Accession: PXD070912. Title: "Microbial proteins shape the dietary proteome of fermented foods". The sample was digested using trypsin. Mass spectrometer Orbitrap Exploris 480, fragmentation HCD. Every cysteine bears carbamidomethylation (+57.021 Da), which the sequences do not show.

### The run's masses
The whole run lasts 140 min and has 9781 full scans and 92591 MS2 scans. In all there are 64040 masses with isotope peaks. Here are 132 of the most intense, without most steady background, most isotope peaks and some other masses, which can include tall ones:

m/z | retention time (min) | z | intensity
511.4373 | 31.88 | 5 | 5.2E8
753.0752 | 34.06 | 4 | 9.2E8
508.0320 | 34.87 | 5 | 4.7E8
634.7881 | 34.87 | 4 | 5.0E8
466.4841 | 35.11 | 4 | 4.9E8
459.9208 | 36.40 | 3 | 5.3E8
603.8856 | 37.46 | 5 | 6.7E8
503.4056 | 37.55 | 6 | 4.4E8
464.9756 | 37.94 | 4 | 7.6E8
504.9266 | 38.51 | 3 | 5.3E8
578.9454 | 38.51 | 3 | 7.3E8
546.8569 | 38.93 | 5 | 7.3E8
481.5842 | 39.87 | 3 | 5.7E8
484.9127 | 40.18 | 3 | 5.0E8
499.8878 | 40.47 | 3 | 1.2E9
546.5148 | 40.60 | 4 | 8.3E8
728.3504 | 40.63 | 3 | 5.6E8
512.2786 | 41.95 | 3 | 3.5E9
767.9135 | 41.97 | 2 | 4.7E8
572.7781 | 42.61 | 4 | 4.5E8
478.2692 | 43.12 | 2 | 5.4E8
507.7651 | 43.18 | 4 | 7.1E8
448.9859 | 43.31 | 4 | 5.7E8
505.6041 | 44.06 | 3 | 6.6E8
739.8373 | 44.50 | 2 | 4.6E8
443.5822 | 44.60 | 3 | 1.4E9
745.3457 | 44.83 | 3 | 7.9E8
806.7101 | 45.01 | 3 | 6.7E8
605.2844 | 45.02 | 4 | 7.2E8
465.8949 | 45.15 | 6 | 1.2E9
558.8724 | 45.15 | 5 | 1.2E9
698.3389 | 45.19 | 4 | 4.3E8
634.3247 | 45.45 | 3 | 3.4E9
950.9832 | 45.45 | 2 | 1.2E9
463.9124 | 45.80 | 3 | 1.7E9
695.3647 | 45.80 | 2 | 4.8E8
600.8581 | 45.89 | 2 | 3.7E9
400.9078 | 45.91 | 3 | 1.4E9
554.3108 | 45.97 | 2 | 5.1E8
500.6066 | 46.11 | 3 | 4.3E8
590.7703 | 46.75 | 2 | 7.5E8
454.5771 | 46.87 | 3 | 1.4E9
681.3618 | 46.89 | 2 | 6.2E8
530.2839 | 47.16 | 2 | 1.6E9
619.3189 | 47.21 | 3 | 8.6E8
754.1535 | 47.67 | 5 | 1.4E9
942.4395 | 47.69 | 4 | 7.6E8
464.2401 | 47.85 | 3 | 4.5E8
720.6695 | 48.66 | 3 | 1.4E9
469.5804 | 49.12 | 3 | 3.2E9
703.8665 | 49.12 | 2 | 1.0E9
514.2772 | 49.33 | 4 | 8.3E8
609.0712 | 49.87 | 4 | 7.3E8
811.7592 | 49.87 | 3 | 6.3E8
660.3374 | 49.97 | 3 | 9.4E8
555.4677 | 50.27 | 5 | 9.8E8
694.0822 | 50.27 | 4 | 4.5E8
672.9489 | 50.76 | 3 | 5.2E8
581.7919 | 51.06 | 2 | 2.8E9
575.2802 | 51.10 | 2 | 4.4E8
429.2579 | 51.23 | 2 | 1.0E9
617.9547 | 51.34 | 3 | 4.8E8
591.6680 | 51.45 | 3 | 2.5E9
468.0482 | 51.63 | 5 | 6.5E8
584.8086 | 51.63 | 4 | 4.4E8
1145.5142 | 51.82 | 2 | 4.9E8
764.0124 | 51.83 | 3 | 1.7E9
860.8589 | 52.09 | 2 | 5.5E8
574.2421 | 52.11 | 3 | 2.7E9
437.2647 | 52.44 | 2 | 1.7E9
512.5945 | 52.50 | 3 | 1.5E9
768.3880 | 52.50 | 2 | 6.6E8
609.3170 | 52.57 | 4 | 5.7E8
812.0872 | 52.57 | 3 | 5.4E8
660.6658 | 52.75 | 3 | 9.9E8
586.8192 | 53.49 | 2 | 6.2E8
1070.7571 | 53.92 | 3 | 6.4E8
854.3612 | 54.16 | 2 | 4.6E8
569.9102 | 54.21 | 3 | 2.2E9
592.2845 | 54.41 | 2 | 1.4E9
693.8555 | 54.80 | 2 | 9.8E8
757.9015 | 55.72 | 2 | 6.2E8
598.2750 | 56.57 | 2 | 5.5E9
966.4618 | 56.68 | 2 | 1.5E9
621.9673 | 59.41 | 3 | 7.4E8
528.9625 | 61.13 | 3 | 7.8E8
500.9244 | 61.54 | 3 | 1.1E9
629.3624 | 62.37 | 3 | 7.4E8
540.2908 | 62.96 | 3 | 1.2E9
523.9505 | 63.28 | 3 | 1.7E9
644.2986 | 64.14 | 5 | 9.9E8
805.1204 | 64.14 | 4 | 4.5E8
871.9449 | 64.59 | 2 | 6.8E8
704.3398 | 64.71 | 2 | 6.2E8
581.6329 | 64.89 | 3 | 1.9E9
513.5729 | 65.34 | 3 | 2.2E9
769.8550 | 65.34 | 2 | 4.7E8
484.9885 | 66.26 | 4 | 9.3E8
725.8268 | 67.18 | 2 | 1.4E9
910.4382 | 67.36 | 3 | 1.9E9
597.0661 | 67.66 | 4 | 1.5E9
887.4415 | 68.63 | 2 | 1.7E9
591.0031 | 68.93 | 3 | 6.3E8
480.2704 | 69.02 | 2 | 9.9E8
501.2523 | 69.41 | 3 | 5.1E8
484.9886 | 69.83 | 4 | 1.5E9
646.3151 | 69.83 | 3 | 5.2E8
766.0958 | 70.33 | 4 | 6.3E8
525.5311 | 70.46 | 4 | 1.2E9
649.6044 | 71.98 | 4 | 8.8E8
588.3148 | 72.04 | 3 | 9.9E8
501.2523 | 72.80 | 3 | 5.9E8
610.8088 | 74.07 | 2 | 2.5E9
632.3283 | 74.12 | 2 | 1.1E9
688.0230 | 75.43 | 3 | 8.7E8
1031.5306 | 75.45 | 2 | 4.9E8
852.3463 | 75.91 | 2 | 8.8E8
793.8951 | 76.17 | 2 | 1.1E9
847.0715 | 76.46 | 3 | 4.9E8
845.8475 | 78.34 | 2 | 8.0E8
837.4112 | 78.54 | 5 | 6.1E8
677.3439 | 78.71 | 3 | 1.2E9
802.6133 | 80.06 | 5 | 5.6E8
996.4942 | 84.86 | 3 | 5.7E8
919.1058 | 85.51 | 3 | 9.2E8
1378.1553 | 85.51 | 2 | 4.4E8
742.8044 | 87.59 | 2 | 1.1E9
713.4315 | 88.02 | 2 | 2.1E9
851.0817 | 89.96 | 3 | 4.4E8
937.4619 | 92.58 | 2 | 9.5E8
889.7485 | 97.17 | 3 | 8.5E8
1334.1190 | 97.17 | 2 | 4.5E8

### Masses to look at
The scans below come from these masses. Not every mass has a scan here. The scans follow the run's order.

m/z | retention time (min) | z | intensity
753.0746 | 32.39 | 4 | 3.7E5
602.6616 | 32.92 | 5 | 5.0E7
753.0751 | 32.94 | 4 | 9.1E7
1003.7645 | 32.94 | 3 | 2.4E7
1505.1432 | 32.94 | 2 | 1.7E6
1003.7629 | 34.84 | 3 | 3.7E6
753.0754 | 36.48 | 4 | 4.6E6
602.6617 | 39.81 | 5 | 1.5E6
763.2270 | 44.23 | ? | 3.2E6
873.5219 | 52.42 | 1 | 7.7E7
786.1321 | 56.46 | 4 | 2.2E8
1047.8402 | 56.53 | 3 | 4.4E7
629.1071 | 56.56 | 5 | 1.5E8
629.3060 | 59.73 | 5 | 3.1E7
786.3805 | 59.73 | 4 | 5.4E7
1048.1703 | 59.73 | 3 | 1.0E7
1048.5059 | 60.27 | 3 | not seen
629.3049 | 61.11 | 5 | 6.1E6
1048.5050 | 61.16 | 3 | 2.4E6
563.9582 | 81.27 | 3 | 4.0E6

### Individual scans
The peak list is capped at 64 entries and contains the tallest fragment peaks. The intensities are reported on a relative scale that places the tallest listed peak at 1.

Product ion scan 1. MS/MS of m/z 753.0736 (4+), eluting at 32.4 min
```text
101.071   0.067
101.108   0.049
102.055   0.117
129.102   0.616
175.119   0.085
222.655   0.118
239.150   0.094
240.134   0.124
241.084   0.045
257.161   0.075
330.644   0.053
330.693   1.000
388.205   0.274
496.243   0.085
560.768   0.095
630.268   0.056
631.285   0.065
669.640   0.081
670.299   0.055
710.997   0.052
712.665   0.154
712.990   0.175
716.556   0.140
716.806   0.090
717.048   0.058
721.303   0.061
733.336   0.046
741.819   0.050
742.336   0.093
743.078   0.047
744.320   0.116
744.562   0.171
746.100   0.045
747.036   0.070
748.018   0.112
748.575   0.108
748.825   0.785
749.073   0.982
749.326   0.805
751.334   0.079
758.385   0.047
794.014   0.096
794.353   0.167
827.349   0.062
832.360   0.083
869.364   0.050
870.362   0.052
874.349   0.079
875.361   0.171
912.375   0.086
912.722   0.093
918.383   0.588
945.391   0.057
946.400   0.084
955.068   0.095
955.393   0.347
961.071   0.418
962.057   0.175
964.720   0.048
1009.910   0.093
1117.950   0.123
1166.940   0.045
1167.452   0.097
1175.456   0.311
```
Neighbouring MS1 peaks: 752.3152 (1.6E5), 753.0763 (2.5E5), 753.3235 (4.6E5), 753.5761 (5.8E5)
Peptide matches: {"KQEEDEDEEQQRESEESEDSELRR": 0.99}
Ions assigned: 175.119 y1 | 222.655 y3²⁺ | 330.693 y5²⁺ | 388.205 y6²⁺ | 496.243 y8²⁺ | 560.768 y9²⁺ | 733.336 y12²⁺ | 669.640 y16³⁺ | 712.665 y17³⁺ | 794.014 y19³⁺ | 832.360 y20³⁺ | 875.361 y21³⁺ | 918.383 y22³⁺ | 961.071 y23³⁺ | 257.161 b2 | 630.268 b5 | 874.349 b7 | 945.391 b15²⁺ | 1009.910 b16²⁺ | 1117.950 b18²⁺ | 1175.456 b19²⁺ | 758.385 y6-NH3 | 239.150 b2-H2O | 240.134 b2-NH3 | 1166.940 b19-NH3²⁺ | 101.108 a1 | 748.575 p-H2O⁴⁺ | 748.825 p-NH3⁴⁺ | 101.071 Imm-Q | 102.055 Imm-E | 749.073 p-NH3⁴⁺ isotope | 749.326 p-NH3⁴⁺ 2nd isotope | 794.353 y19³⁺ isotope

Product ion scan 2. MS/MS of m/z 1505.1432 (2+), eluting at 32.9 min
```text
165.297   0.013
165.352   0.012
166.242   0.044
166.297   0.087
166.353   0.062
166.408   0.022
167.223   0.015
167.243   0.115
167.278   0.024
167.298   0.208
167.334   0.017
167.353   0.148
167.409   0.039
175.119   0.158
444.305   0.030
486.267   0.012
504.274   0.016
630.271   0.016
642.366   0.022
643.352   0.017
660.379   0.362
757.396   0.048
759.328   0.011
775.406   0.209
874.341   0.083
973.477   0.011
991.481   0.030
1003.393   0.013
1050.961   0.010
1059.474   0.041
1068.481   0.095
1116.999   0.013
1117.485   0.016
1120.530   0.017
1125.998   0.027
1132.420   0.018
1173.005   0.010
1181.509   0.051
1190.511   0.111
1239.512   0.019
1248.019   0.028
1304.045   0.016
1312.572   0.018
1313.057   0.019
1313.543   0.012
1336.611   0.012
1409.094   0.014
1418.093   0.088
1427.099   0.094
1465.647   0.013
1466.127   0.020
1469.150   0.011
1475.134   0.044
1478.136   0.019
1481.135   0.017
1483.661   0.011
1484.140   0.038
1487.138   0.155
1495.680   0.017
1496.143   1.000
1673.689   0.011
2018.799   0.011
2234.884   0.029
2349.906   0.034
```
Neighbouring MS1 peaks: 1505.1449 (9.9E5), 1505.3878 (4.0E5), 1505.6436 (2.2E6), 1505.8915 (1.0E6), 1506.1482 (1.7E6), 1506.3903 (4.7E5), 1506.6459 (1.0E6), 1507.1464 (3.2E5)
The same neutral mass as scan 1, at another charge and at about the same time. Shared peaks include scan 1's b5, b7 and y1.
Peptide matches: {"KQEEDEDEEQQRESEESEDSELRR": 0.99}
Ions assigned: 175.119 y1 | 444.305 y3 | 660.379 y5 | 775.406 y6 | 991.481 y8 | 1120.530 y9 | 1336.611 y11 | 1465.647 y12 | 1068.481 y17²⁺ | 1125.998 y18²⁺ | 1190.511 y19²⁺ | 1248.019 y20²⁺ | 630.271 b5 | 759.328 b6 | 874.341 b7 | 1003.393 b8 | 1132.420 b9 | 1673.689 b13 | 2018.799 b16 | 2234.884 b18 | 2349.906 b19 | 1418.093 b23²⁺ | 642.366 y5-H2O | 643.352 y5-NH3 | 757.396 y6-H2O | 973.477 y8-H2O | 1059.474 y17-H2O²⁺ | 1116.999 y18-H2O²⁺ | 1117.485 y18-NH3²⁺ | 1181.509 y19-H2O²⁺ | 1239.512 y20-NH3²⁺ | 1304.045 y21-NH3²⁺ | 1409.094 b23-H2O²⁺ | 1496.143 p-H2O²⁺ | 486.267 int(SELR)

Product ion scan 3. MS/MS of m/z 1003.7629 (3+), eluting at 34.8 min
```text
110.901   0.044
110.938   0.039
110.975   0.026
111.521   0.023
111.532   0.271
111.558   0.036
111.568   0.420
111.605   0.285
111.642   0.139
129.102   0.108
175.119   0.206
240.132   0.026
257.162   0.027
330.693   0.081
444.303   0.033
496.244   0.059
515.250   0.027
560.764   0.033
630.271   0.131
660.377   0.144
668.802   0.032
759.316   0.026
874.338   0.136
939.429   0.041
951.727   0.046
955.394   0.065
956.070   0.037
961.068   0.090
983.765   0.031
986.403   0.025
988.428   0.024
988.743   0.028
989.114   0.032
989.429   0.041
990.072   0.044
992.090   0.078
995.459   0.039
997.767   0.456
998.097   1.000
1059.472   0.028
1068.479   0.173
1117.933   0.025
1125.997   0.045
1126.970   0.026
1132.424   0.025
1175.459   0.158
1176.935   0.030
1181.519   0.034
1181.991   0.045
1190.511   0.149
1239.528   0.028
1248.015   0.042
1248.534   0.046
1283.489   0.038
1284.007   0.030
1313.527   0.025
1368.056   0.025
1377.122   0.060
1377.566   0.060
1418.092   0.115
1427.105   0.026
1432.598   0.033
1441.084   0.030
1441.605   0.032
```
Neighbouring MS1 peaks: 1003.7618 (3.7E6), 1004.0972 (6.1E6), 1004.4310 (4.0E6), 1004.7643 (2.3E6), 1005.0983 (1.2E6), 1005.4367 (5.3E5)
The same neutral mass as scan 1, in a different charge state, but 2 min later. Shared peaks include that scan's b7, b18²⁺, b19²⁺, y1, y5²⁺, y8²⁺, y9²⁺ and y23³⁺.
Peptide matches: {"KQEEDEDEEQQRESEESEDSELRR": 0.99}
Ions assigned: 175.119 y1 | 444.303 y3 | 660.377 y5 | 330.693 y5²⁺ | 496.244 y8²⁺ | 560.764 y9²⁺ | 668.802 y11²⁺ | 939.429 y15²⁺ | 1068.479 y17²⁺ | 1125.997 y18²⁺ | 1190.511 y19²⁺ | 1248.015 y20²⁺ | 1441.084 y23²⁺ | 961.068 y23³⁺ | 257.162 b2 | 515.250 b4 | 630.271 b5 | 759.316 b6 | 874.338 b7 | 1132.424 b9 | 1117.933 b18²⁺ | 1175.459 b19²⁺ | 1283.489 b21²⁺ | 1418.092 b23²⁺ | 1059.472 y17-H2O²⁺ | 1181.519 y19-H2O²⁺ | 1181.991 y19-NH3²⁺ | 1368.056 y22-H2O²⁺ | 1432.598 y23-NH3²⁺ | 240.132 b2-NH3 | 997.767 p-H2O³⁺ | 998.097 p-NH3³⁺

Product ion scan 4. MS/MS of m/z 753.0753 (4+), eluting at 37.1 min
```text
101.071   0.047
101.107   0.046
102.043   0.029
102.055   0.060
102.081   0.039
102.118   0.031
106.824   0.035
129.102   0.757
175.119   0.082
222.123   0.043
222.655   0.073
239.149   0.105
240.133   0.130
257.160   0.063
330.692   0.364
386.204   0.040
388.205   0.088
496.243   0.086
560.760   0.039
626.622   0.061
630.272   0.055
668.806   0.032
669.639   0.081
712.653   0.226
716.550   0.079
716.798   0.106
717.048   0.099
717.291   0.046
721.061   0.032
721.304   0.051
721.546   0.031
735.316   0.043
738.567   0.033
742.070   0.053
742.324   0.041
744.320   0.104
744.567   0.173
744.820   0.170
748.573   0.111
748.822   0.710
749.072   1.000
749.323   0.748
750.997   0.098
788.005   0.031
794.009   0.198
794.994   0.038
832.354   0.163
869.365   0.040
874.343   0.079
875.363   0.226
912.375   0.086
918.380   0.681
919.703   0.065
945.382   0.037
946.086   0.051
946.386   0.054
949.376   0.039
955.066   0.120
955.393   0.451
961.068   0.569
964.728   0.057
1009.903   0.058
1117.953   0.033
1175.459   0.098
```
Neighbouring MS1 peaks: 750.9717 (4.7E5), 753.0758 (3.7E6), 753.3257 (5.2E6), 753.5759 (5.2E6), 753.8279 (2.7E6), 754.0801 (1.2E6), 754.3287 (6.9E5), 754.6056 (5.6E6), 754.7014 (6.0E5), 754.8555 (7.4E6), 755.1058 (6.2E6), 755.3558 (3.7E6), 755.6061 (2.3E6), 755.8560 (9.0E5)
The same neutral mass as scan 2, in a different charge state, but 4 min later. Recurring here: that scan's b5, b7 and y1.
Peptide matches: {"KQEEDEDEEQQRESEESEDSELRR": 0.99}
Ions assigned: 175.119 y1 | 222.655 y3²⁺ | 330.692 y5²⁺ | 388.205 y6²⁺ | 496.243 y8²⁺ | 560.760 y9²⁺ | 668.806 y11²⁺ | 626.622 y15³⁺ | 669.639 y16³⁺ | 712.653 y17³⁺ | 750.997 y18³⁺ | 794.009 y19³⁺ | 832.354 y20³⁺ | 875.363 y21³⁺ | 918.380 y22³⁺ | 961.068 y23³⁺ | 257.160 b2 | 386.204 b3 | 630.272 b5 | 874.343 b7 | 945.382 b15²⁺ | 1009.903 b16²⁺ | 1117.953 b18²⁺ | 1175.459 b19²⁺ | 239.149 b2-H2O | 240.133 b2-NH3 | 101.107 a1 | 748.573 p-H2O⁴⁺ | 748.822 p-NH3⁴⁺ | 101.071 Imm-Q | 102.055 Imm-E | 749.072 p-NH3⁴⁺ isotope | 749.323 p-NH3⁴⁺ 2nd isotope

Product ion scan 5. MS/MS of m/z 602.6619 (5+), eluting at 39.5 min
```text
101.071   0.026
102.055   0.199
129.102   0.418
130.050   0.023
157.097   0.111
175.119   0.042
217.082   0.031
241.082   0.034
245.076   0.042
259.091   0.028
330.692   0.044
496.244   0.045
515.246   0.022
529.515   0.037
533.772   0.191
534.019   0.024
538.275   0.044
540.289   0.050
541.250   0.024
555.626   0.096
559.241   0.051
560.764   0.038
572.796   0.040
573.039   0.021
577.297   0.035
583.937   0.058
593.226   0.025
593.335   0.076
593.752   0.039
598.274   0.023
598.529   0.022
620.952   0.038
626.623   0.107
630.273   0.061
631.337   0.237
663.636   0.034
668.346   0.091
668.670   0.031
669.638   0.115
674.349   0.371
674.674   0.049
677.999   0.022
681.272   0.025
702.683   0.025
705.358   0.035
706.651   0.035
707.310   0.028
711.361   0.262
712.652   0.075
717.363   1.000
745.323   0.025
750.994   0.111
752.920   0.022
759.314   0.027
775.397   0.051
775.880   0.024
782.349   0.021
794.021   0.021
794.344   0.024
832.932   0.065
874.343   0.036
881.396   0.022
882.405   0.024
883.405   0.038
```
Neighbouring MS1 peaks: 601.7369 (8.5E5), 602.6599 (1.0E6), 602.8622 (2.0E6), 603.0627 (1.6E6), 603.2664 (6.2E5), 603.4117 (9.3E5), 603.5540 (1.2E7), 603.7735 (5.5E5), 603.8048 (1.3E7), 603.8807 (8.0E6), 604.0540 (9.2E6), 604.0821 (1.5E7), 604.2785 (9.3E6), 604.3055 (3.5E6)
Same neutral mass as scan 4, at another charge, but 2 min later. The peaks in common include scan 4's y1, y5²⁺, y8²⁺, y9²⁺, y15³⁺, y16³⁺, y17³⁺ and y18³⁺.
Peptide matches: {"KQEEDEDEEQQRESEESEDSELRR": 0.99}
Ions assigned: 175.119 y1 | 330.692 y5²⁺ | 496.244 y8²⁺ | 560.764 y9²⁺ | 541.250 y13³⁺ | 583.937 y14³⁺ | 626.623 y15³⁺ | 669.638 y16³⁺ | 712.652 y17³⁺ | 750.994 y18³⁺ | 515.246 b4 | 630.273 b5 | 759.314 b6 | 874.343 b7 | 101.071 Imm-Q | 102.055 Imm-E

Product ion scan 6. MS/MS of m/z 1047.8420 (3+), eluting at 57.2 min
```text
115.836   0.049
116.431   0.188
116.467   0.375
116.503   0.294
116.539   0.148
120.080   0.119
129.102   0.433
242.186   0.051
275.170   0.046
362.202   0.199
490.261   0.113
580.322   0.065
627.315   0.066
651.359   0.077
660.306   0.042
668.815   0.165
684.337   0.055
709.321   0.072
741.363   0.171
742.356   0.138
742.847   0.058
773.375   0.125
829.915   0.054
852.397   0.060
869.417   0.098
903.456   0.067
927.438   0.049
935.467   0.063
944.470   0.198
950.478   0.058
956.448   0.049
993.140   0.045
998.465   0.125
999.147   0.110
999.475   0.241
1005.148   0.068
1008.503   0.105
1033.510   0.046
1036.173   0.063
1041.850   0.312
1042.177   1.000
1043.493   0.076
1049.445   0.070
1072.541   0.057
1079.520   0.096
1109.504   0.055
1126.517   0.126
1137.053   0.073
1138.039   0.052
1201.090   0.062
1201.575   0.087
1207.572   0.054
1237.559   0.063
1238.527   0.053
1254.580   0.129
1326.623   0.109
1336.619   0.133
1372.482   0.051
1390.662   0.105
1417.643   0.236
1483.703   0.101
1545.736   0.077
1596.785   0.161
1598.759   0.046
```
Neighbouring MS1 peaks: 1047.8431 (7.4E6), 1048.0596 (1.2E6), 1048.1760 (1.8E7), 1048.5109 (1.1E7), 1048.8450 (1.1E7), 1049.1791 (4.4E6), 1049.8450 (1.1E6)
Peptide matches: {"RFYLAGNQEQEFLKYQQEQGGHQSQK": 0.99}
Ions assigned: 275.170 y2 | 362.202 y3 | 490.261 y4 | 627.315 y5 | 684.337 y6 | 741.363 y7 | 869.417 y8 | 998.465 y9 | 1126.517 y10 | 1254.580 y11 | 1417.643 y12 | 709.321 y12²⁺ | 1545.736 y13 | 773.375 y13²⁺ | 829.915 y14²⁺ | 903.456 y15²⁺ | 580.322 b4 | 651.359 b5 | 950.478 b8 | 1079.520 b9 | 1207.572 b10 | 1336.619 b11 | 668.815 b11²⁺ | 1483.703 b12 | 742.356 b12²⁺ | 1596.785 b13 | 944.470 b15²⁺ | 1008.503 b16²⁺ | 1072.541 b17²⁺ | 1137.053 b18²⁺ | 1201.090 b19²⁺ | 1326.623 b22²⁺ | 1390.662 b23²⁺ | 129.102 y1-H2O | 852.397 y8-NH3 | 1109.504 y10-NH3 | 1237.559 y11-NH3 | 660.306 b11-NH3²⁺ | 935.467 b15-H2O²⁺ | 1041.850 p-H2O³⁺ | 1042.177 p-NH3³⁺ | 242.186 int(LK) | 120.080 Imm-F

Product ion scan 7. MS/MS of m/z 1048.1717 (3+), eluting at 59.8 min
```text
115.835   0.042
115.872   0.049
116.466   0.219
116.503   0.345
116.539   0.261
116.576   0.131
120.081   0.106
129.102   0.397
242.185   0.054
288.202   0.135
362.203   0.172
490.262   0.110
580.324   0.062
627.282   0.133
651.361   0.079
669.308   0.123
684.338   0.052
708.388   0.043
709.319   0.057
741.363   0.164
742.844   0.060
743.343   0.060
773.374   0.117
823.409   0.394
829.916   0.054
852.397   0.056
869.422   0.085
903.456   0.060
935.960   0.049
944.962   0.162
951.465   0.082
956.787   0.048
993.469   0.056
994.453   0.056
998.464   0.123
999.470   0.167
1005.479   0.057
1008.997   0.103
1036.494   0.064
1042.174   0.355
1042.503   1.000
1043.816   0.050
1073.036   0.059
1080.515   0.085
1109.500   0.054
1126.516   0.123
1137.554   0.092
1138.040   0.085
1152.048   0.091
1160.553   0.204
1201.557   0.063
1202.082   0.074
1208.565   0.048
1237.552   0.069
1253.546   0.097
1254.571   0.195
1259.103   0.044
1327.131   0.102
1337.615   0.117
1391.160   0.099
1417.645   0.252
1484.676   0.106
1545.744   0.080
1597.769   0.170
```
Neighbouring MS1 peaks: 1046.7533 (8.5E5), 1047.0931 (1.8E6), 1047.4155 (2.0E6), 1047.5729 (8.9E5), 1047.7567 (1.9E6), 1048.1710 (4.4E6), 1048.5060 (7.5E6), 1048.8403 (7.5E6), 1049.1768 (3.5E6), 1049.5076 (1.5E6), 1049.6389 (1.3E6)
Against scan 6, the neutral mass is about 0.99 Da heavier. Recurring here: scan 6's y10, y11, y12, y12²⁺, y13, y13²⁺, y14²⁺ and y15²⁺. Shifted by that mass, divided by the ion's charge: that scan's b8 to 951.465, b9 to 1080.515, b10 to 1208.565, b11 to 1337.615, b11²⁺ to 669.308.
Peptide matches: {"RFYLAGN[Deamidated]QEQEFLKYQQEQGGHQSQK": 0.99}
Ions assigned: 362.203 y3 | 490.262 y4 | 684.338 y6 | 741.363 y7 | 869.422 y8 | 998.464 y9 | 1126.516 y10 | 1254.571 y11 | 1417.645 y12 | 709.319 y12²⁺ | 1545.744 y13 | 773.374 y13²⁺ | 829.916 y14²⁺ | 903.456 y15²⁺ | 1160.553 y19²⁺ | 580.324 b4 | 651.361 b5 | 708.388 b6 | 823.409 b7 | 951.465 b8 | 1080.515 b9 | 1208.565 b10 | 1337.615 b11 | 669.308 b11²⁺ | 1484.676 b12 | 742.844 b12²⁺ | 1597.769 b13 | 944.962 b15²⁺ | 1008.997 b16²⁺ | 1073.036 b17²⁺ | 1137.554 b18²⁺ | 1201.557 b19²⁺ | 1327.131 b22²⁺ | 1391.160 b23²⁺ | 129.102 y1-H2O | 852.397 y8-NH3 | 1109.500 y10-NH3 | 1237.552 y11-NH3 | 1152.048 y19-NH3²⁺ | 935.960 b15-H2O²⁺ | 1042.174 p-H2O³⁺ | 1042.503 p-NH3³⁺ | 242.185 int(LK) | 120.081 Imm-F | 743.343 b12²⁺ isotope

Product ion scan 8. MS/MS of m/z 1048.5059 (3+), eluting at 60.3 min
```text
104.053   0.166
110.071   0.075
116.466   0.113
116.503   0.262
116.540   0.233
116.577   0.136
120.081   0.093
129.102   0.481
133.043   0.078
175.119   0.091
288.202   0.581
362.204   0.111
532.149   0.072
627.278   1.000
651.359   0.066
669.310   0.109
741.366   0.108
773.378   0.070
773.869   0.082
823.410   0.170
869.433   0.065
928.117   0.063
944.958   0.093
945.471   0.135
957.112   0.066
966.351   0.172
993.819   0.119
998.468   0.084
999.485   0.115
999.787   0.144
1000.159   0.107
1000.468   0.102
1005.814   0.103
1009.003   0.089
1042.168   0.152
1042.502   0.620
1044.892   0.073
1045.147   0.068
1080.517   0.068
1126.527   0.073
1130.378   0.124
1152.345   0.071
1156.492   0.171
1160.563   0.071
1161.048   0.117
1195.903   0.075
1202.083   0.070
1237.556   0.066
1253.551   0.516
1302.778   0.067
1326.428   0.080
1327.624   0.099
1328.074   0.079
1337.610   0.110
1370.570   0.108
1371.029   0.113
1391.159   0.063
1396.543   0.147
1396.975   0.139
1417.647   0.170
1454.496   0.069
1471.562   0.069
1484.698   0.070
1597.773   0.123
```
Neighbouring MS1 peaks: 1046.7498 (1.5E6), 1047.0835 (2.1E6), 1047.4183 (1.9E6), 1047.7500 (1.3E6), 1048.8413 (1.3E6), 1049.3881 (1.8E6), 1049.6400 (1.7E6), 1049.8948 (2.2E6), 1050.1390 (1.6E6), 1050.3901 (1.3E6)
Peptide matches: {"RFYLAGN[Deamidated]QEQEFLKYQQEQGGHQSQK selected as M+1": 0.90}
Ions assigned: 362.204 y3 | 741.366 y7 | 869.433 y8 | 998.468 y9 | 1126.527 y10 | 1417.647 y12 | 773.378 y13²⁺ | 1160.563 y19²⁺ | 651.359 b5 | 823.410 b7 | 1080.517 b9 | 1337.610 b11 | 669.310 b11²⁺ | 1484.698 b12 | 1597.773 b13 | 944.958 b15²⁺ | 1009.003 b16²⁺ | 1391.159 b23²⁺ | 129.102 y1-H2O | 1237.556 y11-NH3 | 1042.168 p-H2O³⁺ | 1042.502 p-NH3³⁺ | 110.071 Imm-H | 120.081 Imm-F

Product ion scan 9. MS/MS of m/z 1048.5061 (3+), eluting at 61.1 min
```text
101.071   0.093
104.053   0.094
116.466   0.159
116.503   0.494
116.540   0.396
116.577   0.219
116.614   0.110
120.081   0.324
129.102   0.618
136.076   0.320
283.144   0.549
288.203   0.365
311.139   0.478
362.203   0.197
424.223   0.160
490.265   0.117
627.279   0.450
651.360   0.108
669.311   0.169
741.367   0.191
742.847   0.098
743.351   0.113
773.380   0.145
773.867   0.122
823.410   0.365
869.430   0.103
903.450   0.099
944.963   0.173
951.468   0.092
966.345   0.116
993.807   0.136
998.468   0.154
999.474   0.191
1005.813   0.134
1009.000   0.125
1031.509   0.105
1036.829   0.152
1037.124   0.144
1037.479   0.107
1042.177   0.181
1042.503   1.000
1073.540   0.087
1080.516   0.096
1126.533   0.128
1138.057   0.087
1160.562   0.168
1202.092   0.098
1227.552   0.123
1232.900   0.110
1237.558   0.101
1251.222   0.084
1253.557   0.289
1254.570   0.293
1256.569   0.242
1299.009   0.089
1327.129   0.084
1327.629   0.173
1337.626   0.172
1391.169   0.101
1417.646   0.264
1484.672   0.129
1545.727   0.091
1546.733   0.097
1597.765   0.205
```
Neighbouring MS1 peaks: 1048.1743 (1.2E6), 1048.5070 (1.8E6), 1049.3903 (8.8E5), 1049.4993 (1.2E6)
Peptide matches: {"RFYLAGN[Deamidated]QEQEFLKYQQEQGGHQSQK selected as M+1": 0.90}
Ions assigned: 362.203 y3 | 490.265 y4 | 741.367 y7 | 869.430 y8 | 998.468 y9 | 1126.533 y10 | 1254.570 y11 | 1417.646 y12 | 1545.727 y13 | 773.380 y13²⁺ | 903.450 y15²⁺ | 1160.562 y19²⁺ | 651.360 b5 | 823.410 b7 | 951.468 b8 | 1080.516 b9 | 1337.626 b11 | 669.311 b11²⁺ | 1484.672 b12 | 742.847 b12²⁺ | 1597.765 b13 | 944.963 b15²⁺ | 1009.000 b16²⁺ | 1327.129 b22²⁺ | 1391.169 b23²⁺ | 129.102 y1-H2O | 1237.558 y11-NH3 | 1042.177 p-H2O³⁺ | 1042.503 p-NH3³⁺ | 283.144 int(FY-CO) | 311.139 int(FY) | 424.223 int(FYL) | 101.071 Imm-Q | 120.081 Imm-F | 136.076 Imm-Y | 743.351 b12²⁺ isotope | 999.474 y9 isotope | 1327.629 b22²⁺ isotope | 1546.733 y13 isotope

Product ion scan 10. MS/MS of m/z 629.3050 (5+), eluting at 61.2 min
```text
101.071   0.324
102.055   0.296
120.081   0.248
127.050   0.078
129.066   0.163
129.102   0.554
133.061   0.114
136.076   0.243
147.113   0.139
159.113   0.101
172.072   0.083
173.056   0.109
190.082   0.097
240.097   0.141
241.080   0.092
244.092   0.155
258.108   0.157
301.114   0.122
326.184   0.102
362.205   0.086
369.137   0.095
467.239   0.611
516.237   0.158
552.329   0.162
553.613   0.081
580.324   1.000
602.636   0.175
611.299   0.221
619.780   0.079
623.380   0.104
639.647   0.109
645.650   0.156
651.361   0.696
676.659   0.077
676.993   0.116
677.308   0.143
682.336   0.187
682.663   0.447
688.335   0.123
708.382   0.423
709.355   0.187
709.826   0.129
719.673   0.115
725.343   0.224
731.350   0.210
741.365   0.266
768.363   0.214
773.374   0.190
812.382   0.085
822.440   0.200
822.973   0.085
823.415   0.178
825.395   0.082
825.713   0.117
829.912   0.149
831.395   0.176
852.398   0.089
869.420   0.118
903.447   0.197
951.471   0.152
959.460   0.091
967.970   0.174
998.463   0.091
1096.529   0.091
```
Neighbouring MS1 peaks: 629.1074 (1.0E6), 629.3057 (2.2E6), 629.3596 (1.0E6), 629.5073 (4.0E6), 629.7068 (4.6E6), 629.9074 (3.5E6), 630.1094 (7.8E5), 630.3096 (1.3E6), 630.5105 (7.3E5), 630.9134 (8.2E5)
Same neutral mass as scan 7, at another charge. Shared peaks include that scan's b8, y3, y7, y8, y9, y13²⁺, y14²⁺ and y15²⁺.
Peptide matches: {"RFYLAGN[Deamidated]QEQEFLKYQQEQGGHQSQK": 0.95}
Ions assigned: 147.113 y1 | 362.205 y3 | 741.365 y7 | 869.420 y8 | 998.463 y9 | 773.374 y13²⁺ | 829.912 y14²⁺ | 553.613 y14³⁺ | 903.447 y15²⁺ | 602.636 y15³⁺ | 967.970 y16²⁺ | 645.650 y16³⁺ | 688.335 y17³⁺ | 1096.529 y18²⁺ | 731.350 y18³⁺ | 812.382 y20³⁺ | 467.239 b3 | 580.324 b4 | 651.361 b5 | 326.184 b5²⁺ | 708.382 b6 | 823.415 b7 | 951.471 b8 | 129.102 y1-H2O | 852.398 y8-NH3 | 959.460 y16-NH3²⁺ | 552.329 a4 | 129.066 int(AG) | 173.056 int(GN[Deamidated]) | 240.097 int(QE-H2O) | 244.092 int(N[Deamidated]Q) | 258.108 int(QE) | 301.114 int(GN[Deamidated]Q) | 101.071 Imm-Q | 102.055 Imm-E | 120.081 Imm-F | 136.076 Imm-Y

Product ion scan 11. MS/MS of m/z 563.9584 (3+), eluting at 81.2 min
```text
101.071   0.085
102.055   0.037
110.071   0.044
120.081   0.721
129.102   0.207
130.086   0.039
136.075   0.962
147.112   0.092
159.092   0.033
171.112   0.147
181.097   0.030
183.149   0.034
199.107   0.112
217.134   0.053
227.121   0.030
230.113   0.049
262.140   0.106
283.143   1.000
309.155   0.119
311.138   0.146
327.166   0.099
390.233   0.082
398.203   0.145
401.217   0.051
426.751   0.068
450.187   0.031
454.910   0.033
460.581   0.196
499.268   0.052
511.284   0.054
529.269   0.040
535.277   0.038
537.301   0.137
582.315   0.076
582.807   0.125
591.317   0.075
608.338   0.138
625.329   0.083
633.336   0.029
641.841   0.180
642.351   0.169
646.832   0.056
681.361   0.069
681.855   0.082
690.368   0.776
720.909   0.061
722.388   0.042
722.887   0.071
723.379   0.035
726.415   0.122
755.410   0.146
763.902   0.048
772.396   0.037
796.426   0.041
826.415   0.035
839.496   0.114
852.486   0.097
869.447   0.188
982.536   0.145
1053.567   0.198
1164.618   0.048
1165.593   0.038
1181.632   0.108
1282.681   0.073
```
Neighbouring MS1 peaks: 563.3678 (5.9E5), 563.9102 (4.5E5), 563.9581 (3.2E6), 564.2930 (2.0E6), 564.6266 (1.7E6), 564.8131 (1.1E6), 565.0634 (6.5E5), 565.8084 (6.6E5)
Peptide matches: {"PTQALNFAFKDYFK": 0.85}
Ions assigned: 147.112 y1 | 646.832 y10²⁺ | 199.107 b2 | 327.166 b3 | 398.203 b4 | 511.284 b5 | 625.329 b6 | 772.396 b7 | 129.102 y1-H2O | 130.086 y1-NH3 | 181.097 b2-H2O | 309.155 b3-H2O | 171.112 a2 | 101.071 Imm-Q | 120.081 Imm-F | 136.075 Imm-Y

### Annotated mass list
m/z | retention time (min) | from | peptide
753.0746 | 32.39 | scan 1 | KQEEDEDEEQQRESEESEDSELRR
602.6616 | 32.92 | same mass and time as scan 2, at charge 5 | KQEEDEDEEQQRESEESEDSELRR
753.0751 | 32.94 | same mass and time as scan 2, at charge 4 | KQEEDEDEEQQRESEESEDSELRR
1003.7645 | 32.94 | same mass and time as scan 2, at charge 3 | KQEEDEDEEQQRESEESEDSELRR
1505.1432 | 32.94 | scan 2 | KQEEDEDEEQQRESEESEDSELRR
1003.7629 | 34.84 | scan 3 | KQEEDEDEEQQRESEESEDSELRR
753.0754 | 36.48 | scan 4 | KQEEDEDEEQQRESEESEDSELRR
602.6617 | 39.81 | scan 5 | KQEEDEDEEQQRESEESEDSELRR
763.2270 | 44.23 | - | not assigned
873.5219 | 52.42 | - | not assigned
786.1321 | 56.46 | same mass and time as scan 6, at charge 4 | RFYLAGNQEQEFLKYQQEQGGHQSQK
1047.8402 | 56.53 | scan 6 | RFYLAGNQEQEFLKYQQEQGGHQSQK
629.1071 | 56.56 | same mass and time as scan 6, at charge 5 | RFYLAGNQEQEFLKYQQEQGGHQSQK
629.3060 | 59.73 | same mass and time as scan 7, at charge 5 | RFYLAGN[Deamidated]QEQEFLKYQQEQGGHQSQK
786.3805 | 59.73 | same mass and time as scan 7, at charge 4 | RFYLAGN[Deamidated]QEQEFLKYQQEQGGHQSQK
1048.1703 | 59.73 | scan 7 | RFYLAGN[Deamidated]QEQEFLKYQQEQGGHQSQK
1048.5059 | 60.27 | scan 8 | RFYLAGN[Deamidated]QEQEFLKYQQEQGGHQSQK selected as M+1
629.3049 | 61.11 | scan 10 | RFYLAGN[Deamidated]QEQEFLKYQQEQGGHQSQK
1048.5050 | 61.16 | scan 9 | RFYLAGN[Deamidated]QEQEFLKYQQEQGGHQSQK selected as M+1
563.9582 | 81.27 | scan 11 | PTQALNFAFKDYFK